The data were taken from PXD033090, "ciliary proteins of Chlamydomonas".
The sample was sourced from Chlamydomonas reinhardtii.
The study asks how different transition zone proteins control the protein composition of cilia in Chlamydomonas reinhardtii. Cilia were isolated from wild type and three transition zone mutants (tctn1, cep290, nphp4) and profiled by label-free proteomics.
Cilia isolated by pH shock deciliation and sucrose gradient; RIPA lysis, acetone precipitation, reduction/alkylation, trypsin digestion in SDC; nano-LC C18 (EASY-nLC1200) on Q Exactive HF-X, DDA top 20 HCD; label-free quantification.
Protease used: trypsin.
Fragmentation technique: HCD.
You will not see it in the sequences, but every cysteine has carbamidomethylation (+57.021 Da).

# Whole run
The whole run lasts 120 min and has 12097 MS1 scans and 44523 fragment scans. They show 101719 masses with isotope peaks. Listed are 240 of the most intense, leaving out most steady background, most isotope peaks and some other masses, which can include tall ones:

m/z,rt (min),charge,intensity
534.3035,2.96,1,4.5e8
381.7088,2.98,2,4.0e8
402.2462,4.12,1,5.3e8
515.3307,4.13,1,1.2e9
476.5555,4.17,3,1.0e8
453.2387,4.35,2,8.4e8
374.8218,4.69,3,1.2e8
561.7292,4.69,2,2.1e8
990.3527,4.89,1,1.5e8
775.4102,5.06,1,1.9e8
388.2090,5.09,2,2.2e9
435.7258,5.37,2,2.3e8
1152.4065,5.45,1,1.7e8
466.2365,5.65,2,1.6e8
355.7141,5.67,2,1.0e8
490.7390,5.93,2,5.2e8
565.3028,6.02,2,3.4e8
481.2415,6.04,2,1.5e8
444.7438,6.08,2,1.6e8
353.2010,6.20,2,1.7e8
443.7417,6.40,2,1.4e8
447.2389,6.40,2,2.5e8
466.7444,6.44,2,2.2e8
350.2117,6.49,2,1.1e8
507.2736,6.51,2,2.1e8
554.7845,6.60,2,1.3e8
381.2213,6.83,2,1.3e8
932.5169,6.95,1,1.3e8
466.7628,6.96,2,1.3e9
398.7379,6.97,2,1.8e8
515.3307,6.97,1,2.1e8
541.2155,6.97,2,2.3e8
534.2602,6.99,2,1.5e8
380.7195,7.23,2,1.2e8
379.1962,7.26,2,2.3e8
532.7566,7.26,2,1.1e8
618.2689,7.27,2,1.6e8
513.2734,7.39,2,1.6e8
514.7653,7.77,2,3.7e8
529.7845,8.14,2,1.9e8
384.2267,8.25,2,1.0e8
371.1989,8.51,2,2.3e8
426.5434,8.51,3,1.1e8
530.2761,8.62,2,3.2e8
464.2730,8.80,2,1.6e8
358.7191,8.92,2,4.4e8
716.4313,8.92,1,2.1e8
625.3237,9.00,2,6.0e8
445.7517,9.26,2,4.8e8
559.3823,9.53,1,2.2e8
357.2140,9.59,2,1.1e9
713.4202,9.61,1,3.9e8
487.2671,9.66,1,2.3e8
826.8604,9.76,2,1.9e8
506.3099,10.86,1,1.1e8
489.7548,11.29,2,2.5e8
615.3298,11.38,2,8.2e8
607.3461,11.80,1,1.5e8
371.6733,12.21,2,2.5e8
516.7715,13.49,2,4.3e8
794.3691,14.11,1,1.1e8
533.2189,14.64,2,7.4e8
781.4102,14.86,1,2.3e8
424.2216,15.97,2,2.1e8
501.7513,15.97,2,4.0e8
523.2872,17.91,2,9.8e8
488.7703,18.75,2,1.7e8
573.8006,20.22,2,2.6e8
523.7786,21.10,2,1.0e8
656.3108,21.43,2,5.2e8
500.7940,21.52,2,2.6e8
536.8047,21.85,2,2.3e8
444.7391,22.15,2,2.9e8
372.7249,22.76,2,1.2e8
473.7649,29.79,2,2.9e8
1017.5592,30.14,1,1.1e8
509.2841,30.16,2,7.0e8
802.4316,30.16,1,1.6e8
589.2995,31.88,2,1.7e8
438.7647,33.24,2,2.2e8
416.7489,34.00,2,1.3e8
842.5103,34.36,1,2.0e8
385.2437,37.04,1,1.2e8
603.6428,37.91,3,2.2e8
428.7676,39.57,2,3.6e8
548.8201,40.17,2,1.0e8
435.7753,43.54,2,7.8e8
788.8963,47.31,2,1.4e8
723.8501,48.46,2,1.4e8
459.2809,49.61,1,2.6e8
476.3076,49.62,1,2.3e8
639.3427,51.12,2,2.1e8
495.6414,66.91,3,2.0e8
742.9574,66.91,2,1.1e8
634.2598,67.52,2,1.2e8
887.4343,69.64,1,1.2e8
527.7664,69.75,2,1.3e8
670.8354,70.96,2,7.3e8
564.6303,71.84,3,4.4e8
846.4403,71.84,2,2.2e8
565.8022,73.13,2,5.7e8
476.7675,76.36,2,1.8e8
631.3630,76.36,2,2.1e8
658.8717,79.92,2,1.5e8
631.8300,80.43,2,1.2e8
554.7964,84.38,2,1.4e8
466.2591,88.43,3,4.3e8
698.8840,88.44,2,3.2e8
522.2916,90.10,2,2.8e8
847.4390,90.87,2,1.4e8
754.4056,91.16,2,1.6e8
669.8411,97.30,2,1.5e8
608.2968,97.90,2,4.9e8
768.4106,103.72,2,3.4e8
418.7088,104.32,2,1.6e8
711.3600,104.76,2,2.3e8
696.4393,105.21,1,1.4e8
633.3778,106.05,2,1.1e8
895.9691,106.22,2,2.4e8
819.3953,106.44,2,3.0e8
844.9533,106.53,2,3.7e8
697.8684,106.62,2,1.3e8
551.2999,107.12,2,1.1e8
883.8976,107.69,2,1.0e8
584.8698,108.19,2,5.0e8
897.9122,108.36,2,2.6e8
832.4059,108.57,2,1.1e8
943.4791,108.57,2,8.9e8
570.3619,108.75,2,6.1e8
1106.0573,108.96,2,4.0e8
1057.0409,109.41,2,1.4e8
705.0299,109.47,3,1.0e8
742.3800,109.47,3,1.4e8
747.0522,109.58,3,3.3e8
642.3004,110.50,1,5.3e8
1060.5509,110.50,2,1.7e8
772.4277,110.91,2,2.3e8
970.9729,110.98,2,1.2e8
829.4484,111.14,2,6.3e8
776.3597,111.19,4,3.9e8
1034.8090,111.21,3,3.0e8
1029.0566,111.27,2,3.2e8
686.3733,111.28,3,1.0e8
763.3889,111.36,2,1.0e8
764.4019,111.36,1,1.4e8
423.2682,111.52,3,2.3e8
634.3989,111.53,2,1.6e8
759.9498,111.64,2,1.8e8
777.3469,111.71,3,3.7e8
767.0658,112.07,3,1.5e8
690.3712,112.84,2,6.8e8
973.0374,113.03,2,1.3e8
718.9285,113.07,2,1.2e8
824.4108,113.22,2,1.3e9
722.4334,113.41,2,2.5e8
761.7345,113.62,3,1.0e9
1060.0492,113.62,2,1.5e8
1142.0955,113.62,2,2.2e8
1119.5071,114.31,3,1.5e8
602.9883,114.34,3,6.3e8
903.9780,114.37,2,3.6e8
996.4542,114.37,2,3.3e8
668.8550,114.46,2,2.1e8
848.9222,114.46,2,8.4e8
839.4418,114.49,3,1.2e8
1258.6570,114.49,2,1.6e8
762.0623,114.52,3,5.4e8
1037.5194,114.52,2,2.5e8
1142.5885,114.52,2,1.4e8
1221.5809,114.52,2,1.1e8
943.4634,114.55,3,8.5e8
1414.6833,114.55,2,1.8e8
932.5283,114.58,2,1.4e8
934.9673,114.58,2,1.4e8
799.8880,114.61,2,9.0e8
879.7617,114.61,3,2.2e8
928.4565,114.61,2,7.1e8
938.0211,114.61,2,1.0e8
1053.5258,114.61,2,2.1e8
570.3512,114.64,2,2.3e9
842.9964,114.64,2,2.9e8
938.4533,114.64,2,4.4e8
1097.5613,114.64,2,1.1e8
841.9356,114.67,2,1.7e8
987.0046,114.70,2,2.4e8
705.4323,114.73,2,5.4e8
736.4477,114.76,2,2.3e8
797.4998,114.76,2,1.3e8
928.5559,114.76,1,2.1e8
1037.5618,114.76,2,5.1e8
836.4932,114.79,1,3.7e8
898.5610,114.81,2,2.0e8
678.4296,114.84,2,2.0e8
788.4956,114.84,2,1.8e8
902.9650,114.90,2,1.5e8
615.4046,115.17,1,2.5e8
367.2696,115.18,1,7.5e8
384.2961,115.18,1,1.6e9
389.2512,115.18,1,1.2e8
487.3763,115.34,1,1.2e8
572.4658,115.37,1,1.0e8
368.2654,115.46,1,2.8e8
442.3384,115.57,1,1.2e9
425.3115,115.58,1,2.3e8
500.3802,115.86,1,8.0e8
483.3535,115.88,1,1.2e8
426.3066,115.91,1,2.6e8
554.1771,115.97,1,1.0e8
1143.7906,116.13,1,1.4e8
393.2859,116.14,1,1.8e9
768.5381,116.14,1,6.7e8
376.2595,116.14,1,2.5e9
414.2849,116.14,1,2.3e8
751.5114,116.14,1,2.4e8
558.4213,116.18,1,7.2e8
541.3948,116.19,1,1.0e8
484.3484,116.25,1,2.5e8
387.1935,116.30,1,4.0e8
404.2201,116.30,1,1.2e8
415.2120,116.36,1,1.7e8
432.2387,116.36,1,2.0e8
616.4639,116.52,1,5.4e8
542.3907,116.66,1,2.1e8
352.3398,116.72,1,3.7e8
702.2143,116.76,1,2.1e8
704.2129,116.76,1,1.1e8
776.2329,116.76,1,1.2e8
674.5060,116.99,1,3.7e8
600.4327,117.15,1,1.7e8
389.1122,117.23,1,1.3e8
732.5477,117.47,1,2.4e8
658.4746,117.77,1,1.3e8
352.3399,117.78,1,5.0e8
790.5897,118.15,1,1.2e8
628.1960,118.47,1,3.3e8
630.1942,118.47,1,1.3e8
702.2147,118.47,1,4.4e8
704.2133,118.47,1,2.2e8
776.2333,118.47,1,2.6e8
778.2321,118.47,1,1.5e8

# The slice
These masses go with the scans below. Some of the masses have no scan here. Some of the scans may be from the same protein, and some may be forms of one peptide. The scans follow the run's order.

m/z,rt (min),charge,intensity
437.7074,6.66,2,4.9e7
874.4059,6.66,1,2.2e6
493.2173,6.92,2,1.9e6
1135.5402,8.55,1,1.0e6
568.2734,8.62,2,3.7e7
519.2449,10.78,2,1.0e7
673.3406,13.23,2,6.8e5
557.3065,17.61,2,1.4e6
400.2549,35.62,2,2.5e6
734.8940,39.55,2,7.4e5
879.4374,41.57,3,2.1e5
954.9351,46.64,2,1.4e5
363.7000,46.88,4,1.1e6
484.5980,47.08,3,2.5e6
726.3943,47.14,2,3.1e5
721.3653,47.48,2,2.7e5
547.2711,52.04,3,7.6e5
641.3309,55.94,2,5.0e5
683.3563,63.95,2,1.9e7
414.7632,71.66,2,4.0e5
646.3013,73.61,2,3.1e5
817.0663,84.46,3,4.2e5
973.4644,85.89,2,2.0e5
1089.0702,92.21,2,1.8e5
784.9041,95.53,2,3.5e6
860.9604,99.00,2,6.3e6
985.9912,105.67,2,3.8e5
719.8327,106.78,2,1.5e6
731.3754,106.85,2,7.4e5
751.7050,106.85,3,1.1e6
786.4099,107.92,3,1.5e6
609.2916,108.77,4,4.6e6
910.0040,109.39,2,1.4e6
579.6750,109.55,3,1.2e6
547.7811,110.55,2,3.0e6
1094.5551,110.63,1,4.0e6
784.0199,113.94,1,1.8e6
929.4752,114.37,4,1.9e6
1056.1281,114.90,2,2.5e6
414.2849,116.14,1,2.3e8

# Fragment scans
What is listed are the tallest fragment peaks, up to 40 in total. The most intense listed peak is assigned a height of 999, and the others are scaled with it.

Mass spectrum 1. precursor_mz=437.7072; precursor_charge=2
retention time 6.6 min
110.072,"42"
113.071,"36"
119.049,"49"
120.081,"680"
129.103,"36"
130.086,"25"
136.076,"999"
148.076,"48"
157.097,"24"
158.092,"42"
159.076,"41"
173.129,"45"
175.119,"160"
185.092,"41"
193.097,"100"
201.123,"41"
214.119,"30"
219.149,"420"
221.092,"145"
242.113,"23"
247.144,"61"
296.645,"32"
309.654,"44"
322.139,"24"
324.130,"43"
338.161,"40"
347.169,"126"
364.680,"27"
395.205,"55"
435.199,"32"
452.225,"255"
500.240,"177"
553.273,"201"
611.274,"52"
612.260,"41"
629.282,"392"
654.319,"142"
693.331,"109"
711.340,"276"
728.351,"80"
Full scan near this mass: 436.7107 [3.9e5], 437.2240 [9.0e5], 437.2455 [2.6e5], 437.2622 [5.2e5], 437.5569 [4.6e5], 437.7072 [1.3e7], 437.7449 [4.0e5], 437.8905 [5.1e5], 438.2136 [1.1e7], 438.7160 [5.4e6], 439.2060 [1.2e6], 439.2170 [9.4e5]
Potential peptides:
#1 YGTTGGYR (very high, 99%)
Interpreted peaks:
ion	m/z
Y immonium	136.08
y1-NH3	158.09
int GT	159.08
y1	175.12
a2	193.10
b2	221.09
b3	322.14
y7-H2O(2+)	347.17
y3	395.21
y4-NH3	435.20
y4	452.23
y5	553.27
y6	654.32
y7-H2O	693.33
y7	711.34

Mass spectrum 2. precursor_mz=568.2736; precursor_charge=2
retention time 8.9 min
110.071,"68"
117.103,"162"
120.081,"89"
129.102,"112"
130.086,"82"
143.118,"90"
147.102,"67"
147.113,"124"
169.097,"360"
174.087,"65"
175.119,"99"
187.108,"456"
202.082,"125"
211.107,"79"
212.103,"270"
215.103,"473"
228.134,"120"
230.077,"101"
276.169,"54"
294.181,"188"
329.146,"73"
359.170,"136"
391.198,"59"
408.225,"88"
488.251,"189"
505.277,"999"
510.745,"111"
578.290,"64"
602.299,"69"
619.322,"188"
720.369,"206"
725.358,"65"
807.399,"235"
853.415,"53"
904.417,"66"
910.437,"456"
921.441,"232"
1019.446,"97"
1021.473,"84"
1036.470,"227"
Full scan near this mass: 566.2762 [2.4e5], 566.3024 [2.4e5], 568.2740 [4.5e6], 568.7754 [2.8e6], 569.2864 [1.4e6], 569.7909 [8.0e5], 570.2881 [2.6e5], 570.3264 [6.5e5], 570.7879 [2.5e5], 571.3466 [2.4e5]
Potential peptides:
#1 VDNSTNPNFK (very high, 99%)
Interpreted peaks:
ion	m/z
F immonium	120.08
y1-H2O	129.10
y1-NH3	130.09
y1	147.11
int NS-CO	174.09
a2	187.11
int NS	202.08
int NP	212.10
b2	215.10
int DN	230.08
y2-H2O	276.17
y2	294.18
b3	329.15
int PNF	359.17
y3-NH3	391.20
y3	408.23
y4-NH3	488.25
y4	505.28
y5-NH3	602.30
y5	619.32
y6	720.37
y7	807.40
y8-NH3	904.42
y8	921.44
y9-NH3	1019.45
y9	1036.47

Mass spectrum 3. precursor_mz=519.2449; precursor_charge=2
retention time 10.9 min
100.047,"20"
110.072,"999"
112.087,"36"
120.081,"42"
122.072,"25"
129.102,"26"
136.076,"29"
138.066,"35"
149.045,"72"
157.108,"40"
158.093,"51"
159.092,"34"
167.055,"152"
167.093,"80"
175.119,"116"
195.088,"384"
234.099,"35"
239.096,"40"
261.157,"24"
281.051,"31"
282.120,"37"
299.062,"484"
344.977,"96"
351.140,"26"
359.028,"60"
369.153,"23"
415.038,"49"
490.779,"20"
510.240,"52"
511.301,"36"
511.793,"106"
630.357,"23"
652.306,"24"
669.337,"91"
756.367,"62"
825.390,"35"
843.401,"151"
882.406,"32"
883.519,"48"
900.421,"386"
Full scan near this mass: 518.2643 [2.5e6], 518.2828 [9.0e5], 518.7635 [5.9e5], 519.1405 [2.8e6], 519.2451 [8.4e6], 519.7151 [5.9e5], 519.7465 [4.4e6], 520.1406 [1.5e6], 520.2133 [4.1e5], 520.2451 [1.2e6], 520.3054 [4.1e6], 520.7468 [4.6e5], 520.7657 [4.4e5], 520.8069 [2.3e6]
Potential peptides:
#1 HGSSPYSFR (very high, 99%)
Interpreted peaks:
ion	m/z
H immonium	110.07
R-NH3 immonium	112.09
F immonium	120.08
Y immonium	136.08
y1-H2O	157.11
y1-NH3	158.09
a2	167.09
y1	175.12
b2	195.09
b3	282.12
b4-H2O	351.14
b4	369.15
p-H2O(2+)	510.24
y5-NH3	652.31
y5	669.34
y6	756.37
y7-H2O	825.39
y7	843.40
y8-H2O	882.41
y8	900.42

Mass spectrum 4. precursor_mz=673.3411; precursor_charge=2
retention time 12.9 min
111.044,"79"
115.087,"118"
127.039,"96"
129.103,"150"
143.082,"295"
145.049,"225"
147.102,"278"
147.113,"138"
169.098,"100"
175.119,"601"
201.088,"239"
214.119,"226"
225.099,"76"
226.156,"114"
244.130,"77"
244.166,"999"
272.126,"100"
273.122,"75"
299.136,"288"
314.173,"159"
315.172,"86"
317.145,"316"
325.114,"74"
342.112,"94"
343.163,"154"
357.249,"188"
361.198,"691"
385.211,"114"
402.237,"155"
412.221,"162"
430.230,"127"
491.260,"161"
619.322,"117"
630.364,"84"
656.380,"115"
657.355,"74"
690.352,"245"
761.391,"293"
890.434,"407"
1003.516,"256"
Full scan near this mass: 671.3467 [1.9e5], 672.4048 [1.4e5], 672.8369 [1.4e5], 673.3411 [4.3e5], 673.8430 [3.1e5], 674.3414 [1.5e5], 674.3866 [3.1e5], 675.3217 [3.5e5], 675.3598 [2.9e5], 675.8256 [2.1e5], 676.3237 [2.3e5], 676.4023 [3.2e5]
Potential peptides:
#1 AAAELEAAQSTQR (very high, 99%)
Interpreted peaks:
ion	m/z
a2	115.09
b2	143.08
y1	175.12
b3	214.12
int AAE	272.13
int QST-H2O	299.14
int AEL	314.17
int QST	317.15
b4	343.16
int AAEL	385.21
y4	491.26
y5	619.32
y6	690.35
y7	761.39
y8	890.43
y9	1003.52

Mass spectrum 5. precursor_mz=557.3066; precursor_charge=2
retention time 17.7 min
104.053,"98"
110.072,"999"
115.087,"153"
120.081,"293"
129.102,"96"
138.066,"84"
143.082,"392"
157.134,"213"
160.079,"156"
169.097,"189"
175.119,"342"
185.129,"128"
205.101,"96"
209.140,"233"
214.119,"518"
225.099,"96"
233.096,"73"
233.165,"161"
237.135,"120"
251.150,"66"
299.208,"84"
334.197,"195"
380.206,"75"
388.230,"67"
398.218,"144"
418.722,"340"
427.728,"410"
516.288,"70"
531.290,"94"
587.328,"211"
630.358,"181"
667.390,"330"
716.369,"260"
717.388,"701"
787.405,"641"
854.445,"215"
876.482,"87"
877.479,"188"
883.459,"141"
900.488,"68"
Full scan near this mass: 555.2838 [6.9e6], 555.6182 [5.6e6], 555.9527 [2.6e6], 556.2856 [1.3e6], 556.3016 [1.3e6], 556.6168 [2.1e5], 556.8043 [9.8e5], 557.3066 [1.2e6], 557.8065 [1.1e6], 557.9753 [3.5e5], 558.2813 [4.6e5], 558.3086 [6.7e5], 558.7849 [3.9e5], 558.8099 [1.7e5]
Potential peptides:
#1 AAAIAEAQAAAR (very high, 99%)
Interpreted peaks:
ion	m/z
a2	115.09
b2	143.08
y1	175.12
b3	214.12
y4	388.23
y5	516.29
y6	587.33
y7	716.37
y8	787.41
y9-NH3	883.46
y9	900.49

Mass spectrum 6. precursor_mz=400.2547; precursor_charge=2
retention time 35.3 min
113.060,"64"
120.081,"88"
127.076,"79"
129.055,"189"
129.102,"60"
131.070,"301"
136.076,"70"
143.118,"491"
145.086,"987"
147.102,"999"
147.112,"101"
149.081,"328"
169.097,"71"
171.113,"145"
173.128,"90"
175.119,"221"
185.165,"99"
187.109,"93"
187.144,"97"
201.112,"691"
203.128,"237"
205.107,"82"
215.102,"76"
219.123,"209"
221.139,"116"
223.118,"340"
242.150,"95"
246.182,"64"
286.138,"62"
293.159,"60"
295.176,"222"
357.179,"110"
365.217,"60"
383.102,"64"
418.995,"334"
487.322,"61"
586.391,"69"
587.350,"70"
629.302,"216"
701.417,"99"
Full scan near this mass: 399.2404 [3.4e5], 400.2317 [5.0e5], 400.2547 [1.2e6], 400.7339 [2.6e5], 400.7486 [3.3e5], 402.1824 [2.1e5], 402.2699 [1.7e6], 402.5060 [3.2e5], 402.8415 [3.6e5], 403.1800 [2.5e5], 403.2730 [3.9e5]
Potential peptides: no confident match

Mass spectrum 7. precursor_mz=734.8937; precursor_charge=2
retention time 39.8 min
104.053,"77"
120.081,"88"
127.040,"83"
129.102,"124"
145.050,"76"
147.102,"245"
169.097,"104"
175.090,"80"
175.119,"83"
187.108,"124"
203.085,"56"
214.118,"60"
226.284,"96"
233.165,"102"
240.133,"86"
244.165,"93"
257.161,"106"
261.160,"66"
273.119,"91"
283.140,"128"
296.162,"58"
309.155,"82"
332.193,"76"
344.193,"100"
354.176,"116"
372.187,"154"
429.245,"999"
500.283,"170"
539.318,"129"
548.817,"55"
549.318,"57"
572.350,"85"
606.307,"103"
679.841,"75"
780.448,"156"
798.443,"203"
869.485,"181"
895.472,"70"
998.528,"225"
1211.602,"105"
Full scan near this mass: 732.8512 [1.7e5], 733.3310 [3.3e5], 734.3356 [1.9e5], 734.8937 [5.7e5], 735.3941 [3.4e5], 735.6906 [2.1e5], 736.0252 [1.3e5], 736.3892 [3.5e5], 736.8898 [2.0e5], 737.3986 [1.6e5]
Potential peptides:
#1 VSAGGVEAGGALAPGQK (very high, 99%)
Interpreted peaks:
ion	m/z
y1-H2O	129.10
b2-H2O	169.10
b2	187.11
int GGV	214.12
b3-H2O	240.13
y2-H2O	257.16
int SAGG	273.12
int PGQ	283.14
y3	332.19
a5	344.19
b5-H2O	354.18
b5	372.19
y4	429.25
y5	500.28
y9	798.44
y10	869.49
y11	998.53

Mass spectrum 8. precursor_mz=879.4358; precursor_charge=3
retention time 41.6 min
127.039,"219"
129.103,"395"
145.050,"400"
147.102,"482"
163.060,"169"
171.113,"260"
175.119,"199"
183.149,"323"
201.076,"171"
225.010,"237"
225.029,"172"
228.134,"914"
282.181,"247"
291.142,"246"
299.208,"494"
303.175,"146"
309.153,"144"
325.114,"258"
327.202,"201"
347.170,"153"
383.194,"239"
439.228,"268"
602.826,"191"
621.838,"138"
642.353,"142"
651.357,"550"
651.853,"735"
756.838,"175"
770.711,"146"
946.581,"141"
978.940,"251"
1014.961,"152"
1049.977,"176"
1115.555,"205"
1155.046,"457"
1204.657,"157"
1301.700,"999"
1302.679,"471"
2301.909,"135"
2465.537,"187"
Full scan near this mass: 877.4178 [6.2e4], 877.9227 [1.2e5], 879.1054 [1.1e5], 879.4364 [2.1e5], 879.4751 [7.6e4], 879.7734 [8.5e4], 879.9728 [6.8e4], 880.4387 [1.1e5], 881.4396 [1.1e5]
Potential peptides:
#1 VAGVPLAAGGQGGAGGAGGDGSGAGGGGAGSKPR selected as M+1 (low, 60%)
#2 none of these (low, 40%)
Interpreted peaks:
ion	m/z
b2	171.11
y1	175.12
b3	228.13
int PLA	282.18
a4	299.21
b4	327.20
y20-NH3(2+)	756.84
y26(2+)	978.94
y28(2+)	1049.98
y14	1115.56
y30(2+)	1155.05

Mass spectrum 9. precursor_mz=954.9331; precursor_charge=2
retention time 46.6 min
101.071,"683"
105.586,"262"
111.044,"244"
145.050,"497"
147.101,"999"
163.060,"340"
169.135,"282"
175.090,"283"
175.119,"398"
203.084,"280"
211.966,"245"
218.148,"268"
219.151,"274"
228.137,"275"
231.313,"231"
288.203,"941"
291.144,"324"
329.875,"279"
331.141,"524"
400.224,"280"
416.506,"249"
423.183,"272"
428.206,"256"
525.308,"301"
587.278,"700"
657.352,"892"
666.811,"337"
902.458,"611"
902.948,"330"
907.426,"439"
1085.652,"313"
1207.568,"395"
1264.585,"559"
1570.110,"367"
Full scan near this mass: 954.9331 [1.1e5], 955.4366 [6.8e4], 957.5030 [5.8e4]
Potential peptides:
#1 AMQADQGGGSVMTSGQDIR (high, 90%)
Interpreted peaks:
ion	m/z
Q immonium	101.07
a2	175.09
y1	175.12
b2	203.08
y2	288.20
b3	331.14
y8	907.43
y12	1207.57
y13	1264.59

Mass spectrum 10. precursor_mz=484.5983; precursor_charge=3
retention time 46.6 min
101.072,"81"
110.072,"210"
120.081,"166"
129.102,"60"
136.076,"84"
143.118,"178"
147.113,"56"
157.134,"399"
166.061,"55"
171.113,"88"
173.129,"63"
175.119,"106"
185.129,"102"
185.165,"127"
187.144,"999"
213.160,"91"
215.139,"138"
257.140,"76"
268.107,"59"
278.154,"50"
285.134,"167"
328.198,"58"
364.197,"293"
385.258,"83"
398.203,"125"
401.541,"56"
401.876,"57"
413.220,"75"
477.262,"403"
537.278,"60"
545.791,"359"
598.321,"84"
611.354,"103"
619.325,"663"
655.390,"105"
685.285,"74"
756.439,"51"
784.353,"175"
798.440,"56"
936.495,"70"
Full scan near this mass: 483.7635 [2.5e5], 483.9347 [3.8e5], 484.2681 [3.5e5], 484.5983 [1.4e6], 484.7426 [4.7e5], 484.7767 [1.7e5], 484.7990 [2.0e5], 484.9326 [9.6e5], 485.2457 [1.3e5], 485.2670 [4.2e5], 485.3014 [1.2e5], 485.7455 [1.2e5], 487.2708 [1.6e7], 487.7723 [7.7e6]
Potential peptides:
#1 TIFHGERPELPR (very high, 99%)
Interpreted peaks:
ion	m/z
H immonium	110.07
F immonium	120.08
y1	175.12
a2	187.14
b2	215.14
int FH-CO	257.14
int FH	285.13
y9(3+)	364.20
y3	385.26
y10(3+)	413.22
y8(2+)	477.26
y9-NH3(2+)	537.28
y9(2+)	545.79
y5	611.35
y10(2+)	619.33
y8-NH3	936.50

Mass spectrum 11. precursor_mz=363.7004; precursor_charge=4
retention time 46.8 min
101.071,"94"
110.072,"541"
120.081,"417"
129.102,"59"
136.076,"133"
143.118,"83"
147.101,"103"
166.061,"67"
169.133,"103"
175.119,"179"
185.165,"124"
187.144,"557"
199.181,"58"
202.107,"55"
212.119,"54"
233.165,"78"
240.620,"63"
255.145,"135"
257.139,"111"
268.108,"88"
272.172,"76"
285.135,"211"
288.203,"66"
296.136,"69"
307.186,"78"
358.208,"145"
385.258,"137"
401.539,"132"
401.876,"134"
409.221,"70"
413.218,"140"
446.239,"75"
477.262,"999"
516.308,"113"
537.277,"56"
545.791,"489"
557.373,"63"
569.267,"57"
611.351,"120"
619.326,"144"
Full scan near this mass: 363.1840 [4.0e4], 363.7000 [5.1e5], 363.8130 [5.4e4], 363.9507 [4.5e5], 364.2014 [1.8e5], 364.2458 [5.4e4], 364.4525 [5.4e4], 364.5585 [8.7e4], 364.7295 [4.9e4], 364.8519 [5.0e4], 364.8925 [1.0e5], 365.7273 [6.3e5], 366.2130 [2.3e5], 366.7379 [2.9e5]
The same neutral mass as scan 10, in a different charge state and at about the same time. Shared peaks include that scan's y1, y3, y5, y8(2+), y9(2+), y10(2+) and y10(3+).
Potential peptides:
#1 TIFHGERPELPR (very high, 99%)
Interpreted peaks:
ion	m/z
H immonium	110.07
F immonium	120.08
y1	175.12
a2	187.14
y2-NH3	255.15
int FH-CO	257.14
y2	272.17
int FH	285.14
y3	385.26
y10(3+)	413.22
y8(2+)	477.26
y9-NH3(2+)	537.28
y9(2+)	545.79
y5	611.35
y10(2+)	619.33

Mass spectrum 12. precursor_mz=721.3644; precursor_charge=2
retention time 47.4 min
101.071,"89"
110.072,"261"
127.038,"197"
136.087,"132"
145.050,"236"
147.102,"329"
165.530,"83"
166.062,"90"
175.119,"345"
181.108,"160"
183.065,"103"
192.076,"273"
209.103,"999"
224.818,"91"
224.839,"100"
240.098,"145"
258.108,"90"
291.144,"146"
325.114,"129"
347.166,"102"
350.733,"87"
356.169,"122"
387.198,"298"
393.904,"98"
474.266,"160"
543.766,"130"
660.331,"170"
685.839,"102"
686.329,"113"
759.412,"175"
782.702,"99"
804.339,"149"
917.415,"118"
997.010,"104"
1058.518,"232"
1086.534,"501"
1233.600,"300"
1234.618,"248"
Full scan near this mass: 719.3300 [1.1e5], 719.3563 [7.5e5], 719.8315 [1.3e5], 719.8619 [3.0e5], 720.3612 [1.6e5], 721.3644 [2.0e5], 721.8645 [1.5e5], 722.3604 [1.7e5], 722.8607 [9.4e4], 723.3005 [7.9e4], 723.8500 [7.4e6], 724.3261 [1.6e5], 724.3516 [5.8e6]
Potential peptides:
#1 AHFNNVVADEVAR (very high, 99%)
Interpreted peaks:
ion	m/z
H immonium	110.07
y1	175.12
a2	181.11
b2	209.10
b3	356.17
y4	474.27
y6	660.33
y12(2+)	685.84
y7	759.41
y10	1086.53
y11	1233.60

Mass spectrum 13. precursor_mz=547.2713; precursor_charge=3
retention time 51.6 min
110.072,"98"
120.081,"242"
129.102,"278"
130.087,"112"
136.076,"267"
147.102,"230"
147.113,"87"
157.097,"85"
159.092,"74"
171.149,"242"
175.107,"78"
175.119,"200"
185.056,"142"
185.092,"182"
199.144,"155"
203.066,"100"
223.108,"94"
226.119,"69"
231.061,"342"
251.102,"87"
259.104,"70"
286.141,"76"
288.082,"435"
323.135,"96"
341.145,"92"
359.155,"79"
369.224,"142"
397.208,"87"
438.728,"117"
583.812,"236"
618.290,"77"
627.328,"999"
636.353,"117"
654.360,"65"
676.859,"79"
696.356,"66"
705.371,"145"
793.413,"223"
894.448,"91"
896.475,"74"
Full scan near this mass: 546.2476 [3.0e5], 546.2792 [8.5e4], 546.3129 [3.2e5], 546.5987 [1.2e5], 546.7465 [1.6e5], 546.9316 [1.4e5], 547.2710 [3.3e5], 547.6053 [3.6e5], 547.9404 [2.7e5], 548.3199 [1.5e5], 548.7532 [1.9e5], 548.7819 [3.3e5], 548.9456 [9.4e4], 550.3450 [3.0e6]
Potential peptides:
#1 DDGVSGNWGVAGRPPR (high, 90%)
Interpreted peaks:
ion	m/z
int GV-CO	129.10
int GV	157.10
W immonium	159.09
y1	175.12
a2	203.07
b2	231.06
int SGN	259.10
b3	288.08
int DGVS	359.16
y3	369.22
y11(2+)	583.81
y12(2+)	627.33
y6-NH3	636.35
y13(2+)	676.86
y14(2+)	705.37

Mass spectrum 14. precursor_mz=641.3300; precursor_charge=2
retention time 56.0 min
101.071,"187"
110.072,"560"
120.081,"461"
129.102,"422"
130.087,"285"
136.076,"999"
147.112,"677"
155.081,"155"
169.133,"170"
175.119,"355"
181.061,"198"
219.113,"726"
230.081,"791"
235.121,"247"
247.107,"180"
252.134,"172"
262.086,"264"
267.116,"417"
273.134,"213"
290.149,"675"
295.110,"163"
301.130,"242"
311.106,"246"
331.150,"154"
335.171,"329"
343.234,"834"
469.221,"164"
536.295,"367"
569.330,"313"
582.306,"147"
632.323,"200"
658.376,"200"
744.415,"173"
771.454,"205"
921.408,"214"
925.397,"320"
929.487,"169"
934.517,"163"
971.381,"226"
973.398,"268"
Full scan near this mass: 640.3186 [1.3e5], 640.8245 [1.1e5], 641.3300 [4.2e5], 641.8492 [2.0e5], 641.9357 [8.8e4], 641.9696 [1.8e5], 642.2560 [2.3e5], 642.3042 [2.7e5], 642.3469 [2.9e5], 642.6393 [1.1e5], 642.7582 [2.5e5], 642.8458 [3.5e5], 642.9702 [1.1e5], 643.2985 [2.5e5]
Potential peptides:
#1 QPAMEGVPEPVK (high, 90%)
Interpreted peaks:
ion	m/z
a1	101.07
y1-H2O	129.10
y1-NH3	130.09
y1	147.11
y3	343.23
y5	569.33
p-H2O(2+)	632.32
b9-H2O	921.41

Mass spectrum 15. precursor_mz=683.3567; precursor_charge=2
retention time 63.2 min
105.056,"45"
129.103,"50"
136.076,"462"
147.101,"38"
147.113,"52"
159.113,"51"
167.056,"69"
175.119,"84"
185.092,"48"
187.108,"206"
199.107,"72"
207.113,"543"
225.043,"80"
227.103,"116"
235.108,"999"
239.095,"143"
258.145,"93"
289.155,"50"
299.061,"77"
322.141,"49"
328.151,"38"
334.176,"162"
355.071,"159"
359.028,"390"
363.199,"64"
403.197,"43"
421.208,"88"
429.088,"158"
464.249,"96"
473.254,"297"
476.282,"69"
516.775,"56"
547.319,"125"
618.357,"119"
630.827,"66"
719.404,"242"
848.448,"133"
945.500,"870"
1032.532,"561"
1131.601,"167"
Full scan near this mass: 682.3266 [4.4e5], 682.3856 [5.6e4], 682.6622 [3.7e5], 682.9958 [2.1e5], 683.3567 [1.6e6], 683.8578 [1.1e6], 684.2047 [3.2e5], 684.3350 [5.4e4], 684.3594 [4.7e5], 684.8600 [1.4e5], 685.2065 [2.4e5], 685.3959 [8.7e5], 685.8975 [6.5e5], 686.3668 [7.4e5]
Potential peptides:
#1 YAVSPETAALTSR (very high, 99%)
Interpreted peaks:
ion	m/z
Y immonium	136.08
int VS-CO	159.11
y1	175.12
int SP	185.09
int VS	187.11
int PE-CO	199.11
a2	207.11
int PE	227.10
b2	235.11
int AVS	258.15
int PET	328.15
b3	334.18
y3	363.20
b4-H2O	403.20
b4	421.21
y9-H2O(2+)	464.25
y9(2+)	473.25
y4	476.28
y5	547.32
y6	618.36
y7	719.40
y8	848.45
y9	945.50
y10	1032.53
y11	1131.60

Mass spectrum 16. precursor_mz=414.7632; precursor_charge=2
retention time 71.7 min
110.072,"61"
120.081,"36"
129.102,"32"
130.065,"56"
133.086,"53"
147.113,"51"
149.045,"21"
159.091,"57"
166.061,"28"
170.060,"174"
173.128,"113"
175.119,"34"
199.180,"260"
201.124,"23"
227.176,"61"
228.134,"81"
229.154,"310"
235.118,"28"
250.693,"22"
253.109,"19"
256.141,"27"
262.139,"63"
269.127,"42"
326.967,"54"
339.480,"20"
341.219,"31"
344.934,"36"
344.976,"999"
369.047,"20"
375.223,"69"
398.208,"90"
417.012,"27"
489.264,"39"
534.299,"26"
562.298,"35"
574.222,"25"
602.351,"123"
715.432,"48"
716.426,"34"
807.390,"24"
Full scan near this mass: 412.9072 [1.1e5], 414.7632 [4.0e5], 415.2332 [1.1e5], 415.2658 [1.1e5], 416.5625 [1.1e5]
Potential peptides:
#1 LLLNLDK (very high, 99%)
Interpreted peaks:
ion	m/z
y1-H2O	129.10
y1	147.11
a2	199.18
b2	227.18
y2	262.14
int LLN	341.22
y3	375.22
y4	489.26
y5	602.35
y6	715.43

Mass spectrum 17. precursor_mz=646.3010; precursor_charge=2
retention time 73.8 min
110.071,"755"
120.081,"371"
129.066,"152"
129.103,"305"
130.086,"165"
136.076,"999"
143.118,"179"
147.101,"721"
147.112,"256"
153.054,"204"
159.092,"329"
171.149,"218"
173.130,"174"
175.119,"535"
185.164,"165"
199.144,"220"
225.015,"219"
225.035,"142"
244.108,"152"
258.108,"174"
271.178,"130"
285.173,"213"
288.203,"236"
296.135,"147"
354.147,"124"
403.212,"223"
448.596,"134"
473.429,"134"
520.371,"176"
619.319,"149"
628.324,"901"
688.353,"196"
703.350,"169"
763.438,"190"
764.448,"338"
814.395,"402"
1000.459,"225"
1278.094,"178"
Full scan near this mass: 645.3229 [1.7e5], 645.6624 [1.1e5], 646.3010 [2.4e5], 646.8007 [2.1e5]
Potential peptides:
#1 AGYGEWPQPMR (high, 90%)
Interpreted peaks:
ion	m/z
b2	129.07
Y immonium	136.08
W immonium	159.09
y1	175.12
y3	403.21
y5	628.32
y6	814.40
y8	1000.46

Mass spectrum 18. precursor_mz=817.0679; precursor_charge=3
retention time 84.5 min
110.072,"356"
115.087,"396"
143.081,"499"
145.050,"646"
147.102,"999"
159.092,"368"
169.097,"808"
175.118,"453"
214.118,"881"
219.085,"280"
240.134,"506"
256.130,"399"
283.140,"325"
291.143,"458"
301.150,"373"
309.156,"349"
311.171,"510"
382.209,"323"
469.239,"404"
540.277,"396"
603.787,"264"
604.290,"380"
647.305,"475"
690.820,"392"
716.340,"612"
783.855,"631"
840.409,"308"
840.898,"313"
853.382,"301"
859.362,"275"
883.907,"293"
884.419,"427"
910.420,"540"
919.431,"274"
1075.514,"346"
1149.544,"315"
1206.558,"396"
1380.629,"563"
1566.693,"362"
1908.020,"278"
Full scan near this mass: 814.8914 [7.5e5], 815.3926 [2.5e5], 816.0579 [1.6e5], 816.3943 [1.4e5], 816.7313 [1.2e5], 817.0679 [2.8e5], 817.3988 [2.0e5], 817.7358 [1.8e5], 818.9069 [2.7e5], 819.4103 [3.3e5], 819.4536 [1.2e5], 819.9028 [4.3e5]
Potential peptides:
#1 AAASPAAAASLWSSGPAAGHGGGGGGGAAR selected as M+1 (very high, 99%)
Interpreted peaks:
ion	m/z
H immonium	110.07
a2	115.09
b2	143.08
W immonium	159.09
int PA	169.10
y1	175.12
b3	214.12
int PAA	240.13
int ASP	256.13
b4-H2O	283.14
b4	301.15
int PAAA	311.17
int PAAAA	382.21
b6	469.24
b7	540.28
y16(2+)	603.79
y16(2+)+i	604.29
y17(2+)	647.31
y18(2+)	690.82
y10	716.34
y19(2+)	783.86
y20(2+)	840.41
y21(2+)	883.91
y12	910.42
y22(2+)	919.43
y15	1149.54
y16	1206.56
y18	1380.63
y19	1566.69

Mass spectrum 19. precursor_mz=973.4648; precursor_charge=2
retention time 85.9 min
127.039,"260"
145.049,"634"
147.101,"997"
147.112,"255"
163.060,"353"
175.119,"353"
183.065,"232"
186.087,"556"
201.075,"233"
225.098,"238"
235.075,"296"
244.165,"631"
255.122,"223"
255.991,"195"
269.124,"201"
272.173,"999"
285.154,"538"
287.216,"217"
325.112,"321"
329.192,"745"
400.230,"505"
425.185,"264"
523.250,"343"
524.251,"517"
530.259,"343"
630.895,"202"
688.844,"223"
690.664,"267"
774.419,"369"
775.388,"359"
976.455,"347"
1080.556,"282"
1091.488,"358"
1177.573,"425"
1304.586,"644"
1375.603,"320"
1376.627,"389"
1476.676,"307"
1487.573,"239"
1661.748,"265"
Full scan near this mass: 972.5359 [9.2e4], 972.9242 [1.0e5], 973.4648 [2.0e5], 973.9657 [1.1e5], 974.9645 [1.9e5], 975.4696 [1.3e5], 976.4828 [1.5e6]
Potential peptides:
#1 NAVNATAGGVDGGSPMFAPGR (very high, 99%)
Interpreted peaks:
ion	m/z
y1	175.12
b2	186.09
b3	285.15
y3	329.19
y4	400.23
y5-NH3	530.26
y7	775.39
y10	976.46
y11	1091.49
y14	1304.59
y16	1476.68
y18	1661.75

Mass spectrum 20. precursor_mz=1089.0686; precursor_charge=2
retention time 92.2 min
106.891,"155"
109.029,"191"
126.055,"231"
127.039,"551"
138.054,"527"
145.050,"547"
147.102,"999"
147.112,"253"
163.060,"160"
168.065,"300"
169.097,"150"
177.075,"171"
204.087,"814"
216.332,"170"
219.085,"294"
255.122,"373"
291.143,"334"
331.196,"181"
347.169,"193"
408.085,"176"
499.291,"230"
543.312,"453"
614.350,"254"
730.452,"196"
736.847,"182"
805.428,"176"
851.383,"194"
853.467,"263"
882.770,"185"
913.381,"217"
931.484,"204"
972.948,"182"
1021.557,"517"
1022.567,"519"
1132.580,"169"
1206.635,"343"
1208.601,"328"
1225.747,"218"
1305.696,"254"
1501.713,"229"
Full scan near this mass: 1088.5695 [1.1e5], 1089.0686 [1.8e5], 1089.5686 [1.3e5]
Potential peptides:
#1 AVEDLQNTVGQPAPAAAPEVAK selected as M+1 (high, 90%)
Interpreted peaks:
ion	m/z
y1	147.11
y5	543.31
y6	614.35
y9	853.47
y11	1021.56
y11+i	1022.57
y12-NH3	1132.58
y13	1206.64
y14	1305.70

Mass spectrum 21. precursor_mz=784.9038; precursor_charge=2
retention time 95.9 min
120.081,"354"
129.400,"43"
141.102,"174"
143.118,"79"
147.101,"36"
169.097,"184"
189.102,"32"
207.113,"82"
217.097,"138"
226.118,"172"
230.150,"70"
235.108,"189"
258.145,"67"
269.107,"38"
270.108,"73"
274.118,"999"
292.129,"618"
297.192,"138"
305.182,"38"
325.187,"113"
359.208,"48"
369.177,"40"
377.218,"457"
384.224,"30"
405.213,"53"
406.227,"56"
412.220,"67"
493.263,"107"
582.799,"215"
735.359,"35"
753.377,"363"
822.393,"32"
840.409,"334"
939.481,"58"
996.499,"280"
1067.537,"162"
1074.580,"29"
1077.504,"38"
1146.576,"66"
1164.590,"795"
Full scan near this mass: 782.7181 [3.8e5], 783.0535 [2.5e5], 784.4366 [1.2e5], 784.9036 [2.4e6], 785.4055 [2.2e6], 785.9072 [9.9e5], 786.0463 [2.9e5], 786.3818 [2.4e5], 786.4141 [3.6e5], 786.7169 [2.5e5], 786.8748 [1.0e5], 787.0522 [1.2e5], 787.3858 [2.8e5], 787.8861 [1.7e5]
Potential peptides:
#1 FSGLPAGVSPYSTGTK (very high, 99%)
Interpreted peaks:
ion	m/z
F immonium	120.08
int PA-CO	141.10
int PA	169.10
a2	207.11
b2-H2O	217.10
int PAG	226.12
y2-H2O	230.15
b2	235.11
int SGL	258.15
b3-H2O	274.12
b3	292.13
y3	305.18
int PAGV	325.19
a4	377.22
b4	405.21
y4	406.23
int PAGVS	412.22
y5	493.26
y12(2+)	582.80
y7	753.38
y8-H2O	822.39
y8	840.41
y9	939.48
y10	996.50
y11	1067.54
y12-H2O	1146.58
y12	1164.59

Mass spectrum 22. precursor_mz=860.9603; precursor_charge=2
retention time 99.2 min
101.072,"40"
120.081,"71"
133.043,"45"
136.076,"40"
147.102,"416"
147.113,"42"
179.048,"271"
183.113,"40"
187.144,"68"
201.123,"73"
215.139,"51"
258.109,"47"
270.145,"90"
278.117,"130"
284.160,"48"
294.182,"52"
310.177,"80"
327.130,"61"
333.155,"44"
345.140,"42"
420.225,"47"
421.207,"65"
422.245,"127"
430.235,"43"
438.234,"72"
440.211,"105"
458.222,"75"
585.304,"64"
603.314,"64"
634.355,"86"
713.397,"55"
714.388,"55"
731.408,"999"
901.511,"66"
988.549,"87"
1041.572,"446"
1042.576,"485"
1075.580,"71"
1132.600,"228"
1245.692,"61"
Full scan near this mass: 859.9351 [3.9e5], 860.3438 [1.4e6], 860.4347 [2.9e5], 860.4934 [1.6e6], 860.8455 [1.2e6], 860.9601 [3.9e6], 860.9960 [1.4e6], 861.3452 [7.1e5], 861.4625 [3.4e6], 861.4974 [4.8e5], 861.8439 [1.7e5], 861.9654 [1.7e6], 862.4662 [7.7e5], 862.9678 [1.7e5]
Potential peptides:
#1 LSSSTLGSSGLPPVQYK (very high, 99%)
Interpreted peaks:
ion	m/z
Q immonium	101.07
Y immonium	136.08
y1	147.11
b2-H2O	183.11
int TL-CO	187.14
b2	201.12
int TL	215.14
b3-H2O	270.15
int PPV	294.18
y2	310.18
y3-H2O	420.23
y3-NH3	421.21
y3	438.23
b5-H2O	458.22
int PPVQY	585.30
y5	634.36
y6-NH3	714.39
y6	731.41
y8	901.51
y9	988.55
y10	1075.58
y11	1132.60
y12	1245.69

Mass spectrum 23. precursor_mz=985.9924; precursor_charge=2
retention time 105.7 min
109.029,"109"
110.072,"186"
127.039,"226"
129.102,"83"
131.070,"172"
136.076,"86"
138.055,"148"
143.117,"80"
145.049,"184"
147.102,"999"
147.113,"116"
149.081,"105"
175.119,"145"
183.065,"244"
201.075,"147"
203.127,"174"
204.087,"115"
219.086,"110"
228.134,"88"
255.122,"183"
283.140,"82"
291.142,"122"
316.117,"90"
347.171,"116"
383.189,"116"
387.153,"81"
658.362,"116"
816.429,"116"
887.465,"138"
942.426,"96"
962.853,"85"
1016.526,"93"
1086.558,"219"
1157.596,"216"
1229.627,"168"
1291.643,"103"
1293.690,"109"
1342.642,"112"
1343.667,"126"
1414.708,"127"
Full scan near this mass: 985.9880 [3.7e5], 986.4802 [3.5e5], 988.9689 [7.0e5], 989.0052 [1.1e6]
Potential peptides:
#1 AVDEAAANAAAQASAAAAAAGAR selected as M+1 (low, 50%)
#2 AVDEAAAN(deam)AAAQASAAAAAAGAR (low, 40%)
The extra dalton could be deamidation or an isotope peak.
Interpreted peaks (first sequence):
ion	m/z
a2	143.12
y1	175.12
y8	658.36
y10	816.43
y11	887.47
y13	1086.56
y14	1157.60

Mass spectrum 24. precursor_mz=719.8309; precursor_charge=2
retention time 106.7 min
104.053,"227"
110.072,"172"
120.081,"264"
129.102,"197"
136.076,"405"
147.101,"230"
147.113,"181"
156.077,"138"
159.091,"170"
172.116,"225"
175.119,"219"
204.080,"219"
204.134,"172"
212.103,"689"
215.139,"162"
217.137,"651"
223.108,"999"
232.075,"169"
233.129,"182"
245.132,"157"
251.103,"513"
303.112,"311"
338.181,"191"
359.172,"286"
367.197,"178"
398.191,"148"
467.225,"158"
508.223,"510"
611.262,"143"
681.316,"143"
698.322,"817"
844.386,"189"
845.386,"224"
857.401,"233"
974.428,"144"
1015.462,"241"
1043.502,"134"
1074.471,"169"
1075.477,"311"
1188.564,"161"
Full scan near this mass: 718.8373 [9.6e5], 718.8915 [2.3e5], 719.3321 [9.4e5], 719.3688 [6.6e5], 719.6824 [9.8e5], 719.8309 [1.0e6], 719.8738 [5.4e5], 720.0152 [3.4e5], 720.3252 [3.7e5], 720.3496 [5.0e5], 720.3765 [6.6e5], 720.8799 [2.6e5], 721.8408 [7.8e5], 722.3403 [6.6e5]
Potential peptides:
#1 SYLTEYVDEYR selected as M+1 (very high, 99%)
Interpreted peaks:
ion	m/z
Y immonium	136.08
y1	175.12
a2	223.11
b2	251.10
y2	338.18
y3	467.23
y5	681.32
y6	844.39
y6+i	845.39
y8	1074.47
y8+i	1075.48

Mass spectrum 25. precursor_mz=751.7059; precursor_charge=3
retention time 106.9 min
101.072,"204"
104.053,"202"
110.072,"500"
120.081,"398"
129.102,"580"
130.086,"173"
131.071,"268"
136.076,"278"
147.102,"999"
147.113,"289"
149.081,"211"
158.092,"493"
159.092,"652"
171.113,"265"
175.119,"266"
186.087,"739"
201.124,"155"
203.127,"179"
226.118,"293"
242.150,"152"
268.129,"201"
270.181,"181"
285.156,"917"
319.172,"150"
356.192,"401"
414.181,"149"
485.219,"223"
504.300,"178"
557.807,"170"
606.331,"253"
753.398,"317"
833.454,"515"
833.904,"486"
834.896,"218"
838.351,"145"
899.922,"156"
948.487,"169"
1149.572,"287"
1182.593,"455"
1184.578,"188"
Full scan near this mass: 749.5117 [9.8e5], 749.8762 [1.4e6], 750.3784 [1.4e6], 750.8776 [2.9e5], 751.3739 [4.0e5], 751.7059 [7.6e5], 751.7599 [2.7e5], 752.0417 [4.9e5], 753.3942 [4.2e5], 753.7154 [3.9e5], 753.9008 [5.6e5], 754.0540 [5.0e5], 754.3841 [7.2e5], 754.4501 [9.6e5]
Potential peptides:
#1 NAVAVMPGMQAPHDPQAFSGVK selected as M+1 (high, 90%)
Interpreted peaks:
ion	m/z
Q immonium	101.07
M immonium	104.05
H immonium	110.07
F immonium	120.08
y1-H2O	129.10
y1-NH3	130.09
y1	147.11
a2	158.09
int AV	171.11
b2	186.09
int PQ	226.12
int AVA	242.15
b3-NH3	268.13
int VAV	270.18
b3	285.16
b4	356.19
int PGMQ	414.18
int PGMQA	485.22
y8	833.45
y16(2+)	833.90
y9	948.49
y11	1182.59

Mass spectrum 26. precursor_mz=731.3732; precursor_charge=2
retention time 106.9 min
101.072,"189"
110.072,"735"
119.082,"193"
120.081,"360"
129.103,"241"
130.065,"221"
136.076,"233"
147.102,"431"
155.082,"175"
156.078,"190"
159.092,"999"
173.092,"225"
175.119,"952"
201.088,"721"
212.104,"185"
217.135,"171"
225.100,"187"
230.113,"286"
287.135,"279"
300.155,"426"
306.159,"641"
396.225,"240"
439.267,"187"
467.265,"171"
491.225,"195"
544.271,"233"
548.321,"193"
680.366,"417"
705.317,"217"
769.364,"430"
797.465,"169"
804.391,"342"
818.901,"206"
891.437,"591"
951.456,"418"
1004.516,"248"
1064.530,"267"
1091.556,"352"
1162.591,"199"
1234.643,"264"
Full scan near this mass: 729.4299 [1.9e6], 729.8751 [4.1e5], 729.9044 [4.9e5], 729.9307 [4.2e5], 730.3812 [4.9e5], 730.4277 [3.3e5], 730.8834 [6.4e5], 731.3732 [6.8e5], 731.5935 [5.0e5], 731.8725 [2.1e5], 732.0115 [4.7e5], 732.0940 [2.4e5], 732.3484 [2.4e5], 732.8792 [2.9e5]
Potential peptides:
#1 AEVASLSAQLADMR (very high, 99%)
Interpreted peaks:
ion	m/z
Q immonium	101.07
a2	173.09
y1	175.12
b2	201.09
int SAQ	287.14
b3	300.16
y2	306.16
y8	891.44
y9	1004.52
y10	1091.56
y11	1162.59

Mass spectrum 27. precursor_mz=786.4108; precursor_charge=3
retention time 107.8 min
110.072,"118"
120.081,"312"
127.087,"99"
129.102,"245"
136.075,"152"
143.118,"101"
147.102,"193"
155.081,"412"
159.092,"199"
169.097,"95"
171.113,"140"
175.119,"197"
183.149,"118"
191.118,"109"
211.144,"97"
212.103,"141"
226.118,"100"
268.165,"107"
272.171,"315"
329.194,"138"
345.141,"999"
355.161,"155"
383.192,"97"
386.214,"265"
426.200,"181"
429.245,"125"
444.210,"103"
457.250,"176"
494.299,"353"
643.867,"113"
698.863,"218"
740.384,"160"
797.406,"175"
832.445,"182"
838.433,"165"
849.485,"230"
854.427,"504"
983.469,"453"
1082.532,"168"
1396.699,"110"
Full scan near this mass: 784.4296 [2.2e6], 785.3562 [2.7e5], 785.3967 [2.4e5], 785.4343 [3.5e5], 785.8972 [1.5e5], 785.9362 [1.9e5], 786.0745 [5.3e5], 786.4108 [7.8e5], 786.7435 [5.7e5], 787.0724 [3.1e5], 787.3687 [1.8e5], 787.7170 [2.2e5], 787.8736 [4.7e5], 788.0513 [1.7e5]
Potential peptides:
#1 LGPDGKPLAPGAEAVEGGPWAGPGR selected as M+1 (very high, 99%)
Interpreted peaks:
ion	m/z
a2	143.12
W immonium	159.09
b2	171.11
y1	175.12
int GGP	212.10
int APG	226.12
b3	268.17
y3	329.19
int PGAE	355.16
b4	383.19
y4	386.21
int PGAEA	426.20
y5	457.25
y7	740.38
y8	797.41
b9	849.49
y9	854.43
y10	983.47
y11	1082.53

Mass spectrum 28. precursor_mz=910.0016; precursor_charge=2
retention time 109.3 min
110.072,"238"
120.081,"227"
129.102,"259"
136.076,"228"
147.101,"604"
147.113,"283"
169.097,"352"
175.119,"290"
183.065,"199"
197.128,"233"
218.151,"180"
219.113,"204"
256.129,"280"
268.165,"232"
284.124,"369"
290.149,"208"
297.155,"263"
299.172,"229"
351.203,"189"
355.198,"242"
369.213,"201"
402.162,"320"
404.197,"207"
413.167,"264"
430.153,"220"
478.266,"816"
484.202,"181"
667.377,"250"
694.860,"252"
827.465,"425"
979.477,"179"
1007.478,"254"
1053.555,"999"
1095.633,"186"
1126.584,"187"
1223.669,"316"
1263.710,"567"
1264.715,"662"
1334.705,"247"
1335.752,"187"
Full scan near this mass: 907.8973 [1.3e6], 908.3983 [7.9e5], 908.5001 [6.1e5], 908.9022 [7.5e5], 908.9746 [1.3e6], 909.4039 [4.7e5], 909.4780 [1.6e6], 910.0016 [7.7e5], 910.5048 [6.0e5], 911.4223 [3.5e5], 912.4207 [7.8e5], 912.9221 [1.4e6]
Potential peptides:
#1 VPASLQGLPEPAQAELAK (high, 90%)
Interpreted peaks:
ion	m/z
y1-H2O	129.10
y1	147.11
b2	197.13
y2	218.15
int PAS	256.13
b3	268.17
int PAQ	297.16
int LQG	299.17
b4	355.20
int PASL	369.21
y8	827.47
y10	1053.56
y12	1223.67
y13-NH3	1334.71

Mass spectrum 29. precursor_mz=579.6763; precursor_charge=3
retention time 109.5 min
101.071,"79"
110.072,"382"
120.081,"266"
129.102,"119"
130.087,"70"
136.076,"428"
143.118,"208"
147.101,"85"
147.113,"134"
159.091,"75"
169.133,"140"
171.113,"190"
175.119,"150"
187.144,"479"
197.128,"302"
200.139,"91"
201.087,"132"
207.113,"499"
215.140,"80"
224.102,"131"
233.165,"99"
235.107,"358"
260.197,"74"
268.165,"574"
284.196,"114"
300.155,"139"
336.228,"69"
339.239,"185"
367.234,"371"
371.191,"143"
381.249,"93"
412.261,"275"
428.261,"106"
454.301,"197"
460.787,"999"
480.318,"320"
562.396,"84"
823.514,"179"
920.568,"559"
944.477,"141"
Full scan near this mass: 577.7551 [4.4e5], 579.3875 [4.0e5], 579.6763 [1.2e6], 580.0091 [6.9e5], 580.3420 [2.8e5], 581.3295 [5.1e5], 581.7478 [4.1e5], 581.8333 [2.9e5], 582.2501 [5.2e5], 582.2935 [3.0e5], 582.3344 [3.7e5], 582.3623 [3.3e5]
Potential peptides:
#1 AYLGIEAVPPGIKPVGR (high, 90%)
Interpreted peaks:
ion	m/z
Y immonium	136.08
y1	175.12
a2	207.11
b2	235.11
int AVP	268.17
int LGI	284.20
int GIE	300.16
int IKP	339.24
int GIEA	371.19
y8(2+)	412.26
y4	428.26
y9(2+)	460.79
y8	823.51
y9	920.57

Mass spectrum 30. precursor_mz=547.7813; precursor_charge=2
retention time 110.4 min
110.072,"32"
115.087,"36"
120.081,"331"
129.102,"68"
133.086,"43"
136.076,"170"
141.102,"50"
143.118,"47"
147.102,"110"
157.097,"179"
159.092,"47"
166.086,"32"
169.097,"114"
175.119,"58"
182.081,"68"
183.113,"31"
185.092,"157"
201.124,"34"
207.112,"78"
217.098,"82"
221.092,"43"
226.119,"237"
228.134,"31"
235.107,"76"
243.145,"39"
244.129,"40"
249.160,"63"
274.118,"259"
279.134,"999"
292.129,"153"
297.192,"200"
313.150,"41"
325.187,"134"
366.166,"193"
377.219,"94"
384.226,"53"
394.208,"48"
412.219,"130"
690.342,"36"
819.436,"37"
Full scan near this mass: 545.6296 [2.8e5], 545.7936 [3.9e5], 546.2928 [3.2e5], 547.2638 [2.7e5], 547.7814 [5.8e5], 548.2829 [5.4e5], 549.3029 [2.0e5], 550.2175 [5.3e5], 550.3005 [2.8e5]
Compared with scan 21, the neutral mass is about 474.25 Da lighter. The peaks in common include scan 21's b2 and b3. Shifted by that mass: that scan's y7 to 279.13 (y2 here), y8 to 366.17 (y3 here), y12 to 690.34 (y7 here).
Potential peptides:
#1 FSGLPAGVSPY (very high, 99%)
Interpreted peaks:
ion	m/z
F immonium	120.08
int GV-CO	129.10
Y immonium	136.08
int PA-CO	141.10
int GV	157.10
int PA	169.10
y1	182.08
int SP	185.09
a2	207.11
b2-H2O	217.10
int PAG	226.12
int AGV	228.13
b2	235.11
int GVS	244.13
b3-H2O	274.12
y2	279.13
b3	292.13
int PAGV	325.19
y3	366.17
int PAGVS	412.22
y7	690.34

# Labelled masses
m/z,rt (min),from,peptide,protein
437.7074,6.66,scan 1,YGTTGGYR,Uncharacterized protein (A0A2K3D7C7)
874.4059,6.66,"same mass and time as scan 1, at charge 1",YGTTGGYR,Uncharacterized protein (A0A2K3D7C7)
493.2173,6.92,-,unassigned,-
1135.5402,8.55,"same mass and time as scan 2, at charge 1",VDNSTNPNFK,Uncharacterized protein (A0A2K3D7C7)
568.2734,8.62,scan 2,VDNSTNPNFK,Uncharacterized protein (A0A2K3D7C7)
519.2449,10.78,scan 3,HGSSPYSFR,Uncharacterized protein (A0A2K3D7C7)
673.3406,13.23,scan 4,AAAELEAAQSTQR,Uncharacterized protein (A0A2K3DW89)
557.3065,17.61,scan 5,AAAIAEAQAAAR,Uncharacterized protein (A0A2K3DW89)
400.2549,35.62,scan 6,unassigned,-
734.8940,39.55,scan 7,VSAGGVEAGGALAPGQK,Uncharacterized protein (A0A2K3DEL0)
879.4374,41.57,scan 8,VAGVPLAAGGQGGAGGAGGDGSGAGGGGAGSKPR selected as M+1 (uncertain),"Uncharacterized protein (A0A2K3DEL0), if the peptide is right"
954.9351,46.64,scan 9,AMQADQGGGSVMTSGQDIR,Uncharacterized protein (A0A2K3DEL0)
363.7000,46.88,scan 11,TIFHGERPELPR,Uncharacterized protein (A0A2K3D7C7)
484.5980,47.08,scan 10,TIFHGERPELPR,Uncharacterized protein (A0A2K3D7C7)
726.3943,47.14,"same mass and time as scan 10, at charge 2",TIFHGERPELPR,Uncharacterized protein (A0A2K3D7C7)
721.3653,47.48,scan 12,AHFNNVVADEVAR,Uncharacterized protein (A0A2K3DW89)
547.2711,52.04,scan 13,DDGVSGNWGVAGRPPR,Uncharacterized protein (A0A2K3DEL0)
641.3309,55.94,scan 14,QPAMEGVPEPVK,Uncharacterized protein (A0A2K3DEL0)
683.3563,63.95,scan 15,YAVSPETAALTSR,Uncharacterized protein (A0A2K3D7C7)
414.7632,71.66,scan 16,LLLNLDK,Uncharacterized protein (A0A2K3DEL0)
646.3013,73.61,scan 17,AGYGEWPQPMR,Uncharacterized protein (A0A2K3DEL0)
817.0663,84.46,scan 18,AAASPAAAASLWSSGPAAGHGGGGGGGAAR selected as M+1,Uncharacterized protein (A0A2K3DW89)
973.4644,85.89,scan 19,NAVNATAGGVDGGSPMFAPGR,Uncharacterized protein (A0A2K3DEL0)
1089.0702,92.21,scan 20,AVEDLQNTVGQPAPAAAPEVAK selected as M+1,Uncharacterized protein (A0A2K3DEL0)
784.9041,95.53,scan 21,FSGLPAGVSPYSTGTK,Uncharacterized protein (A0A2K3D7C7)
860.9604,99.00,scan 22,LSSSTLGSSGLPPVQYK,Uncharacterized protein (A0A2K3D7C7)
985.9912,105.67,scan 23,AVDEAAANAAAQASAAAAAAGAR selected as M+1 (uncertain),Uncharacterized protein (A0A2K3DW89)
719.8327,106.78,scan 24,SYLTEYVDEYR selected as M+1,Uncharacterized protein (A0A2K3D7C7)
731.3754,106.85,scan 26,AEVASLSAQLADMR,Uncharacterized protein (A0A2K3DEL0)
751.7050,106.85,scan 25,NAVAVMPGMQAPHDPQAFSGVK selected as M+1,Uncharacterized protein (A0A2K3DEL0)
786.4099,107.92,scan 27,LGPDGKPLAPGAEAVEGGPWAGPGR selected as M+1,Uncharacterized protein (A0A2K3DEL0)
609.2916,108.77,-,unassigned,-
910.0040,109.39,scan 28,VPASLQGLPEPAQAELAK,Uncharacterized protein (A0A2K3DEL0)
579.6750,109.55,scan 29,AYLGIEAVPPGIKPVGR,Uncharacterized protein (A0A2K3DEL0)
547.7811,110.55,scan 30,FSGLPAGVSPY,Uncharacterized protein (A0A2K3D7C7)
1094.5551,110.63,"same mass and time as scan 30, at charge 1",FSGLPAGVSPY,Uncharacterized protein (A0A2K3D7C7)
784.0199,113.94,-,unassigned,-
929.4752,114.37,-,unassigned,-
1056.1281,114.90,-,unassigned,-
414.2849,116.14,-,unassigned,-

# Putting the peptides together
- Scans 1, 2, 3, 10, 11, 15, 21, 22, 24 and 30: 9 peptides of Uncharacterized protein (CHLRE_11g467582v5, A0A2K3D7C7). These scans cover residues 14-23, 47-58, 63-84, 102-145 and 161-168 of its 189 residues.
- Scans 4, 5, 12, 18 and 23: 5 peptides of Uncharacterized protein (CHLRE_03g159000v5, A0A2K3DW89). These scans cover residues 82-111, 485-497, 814-848 and 1739-1751 of its 1798 residues.
- Scans 7, 9, 13, 14, 16, 17, 19, 20, 25, 26, 27, 28 and 29: 13 peptides of Uncharacterized protein (CHLRE_09g395769v5, A0A2K3DEL0). These scans cover residues 298-316, 632-638, 757-770, 924-934, 1137-1153, 1351-1367, 2117-2155, 2350-2365, 2605-2616, 2799-2823, 2887-2908 and 3086-3107 of its 3304 residues. Scan 8 may belong here too.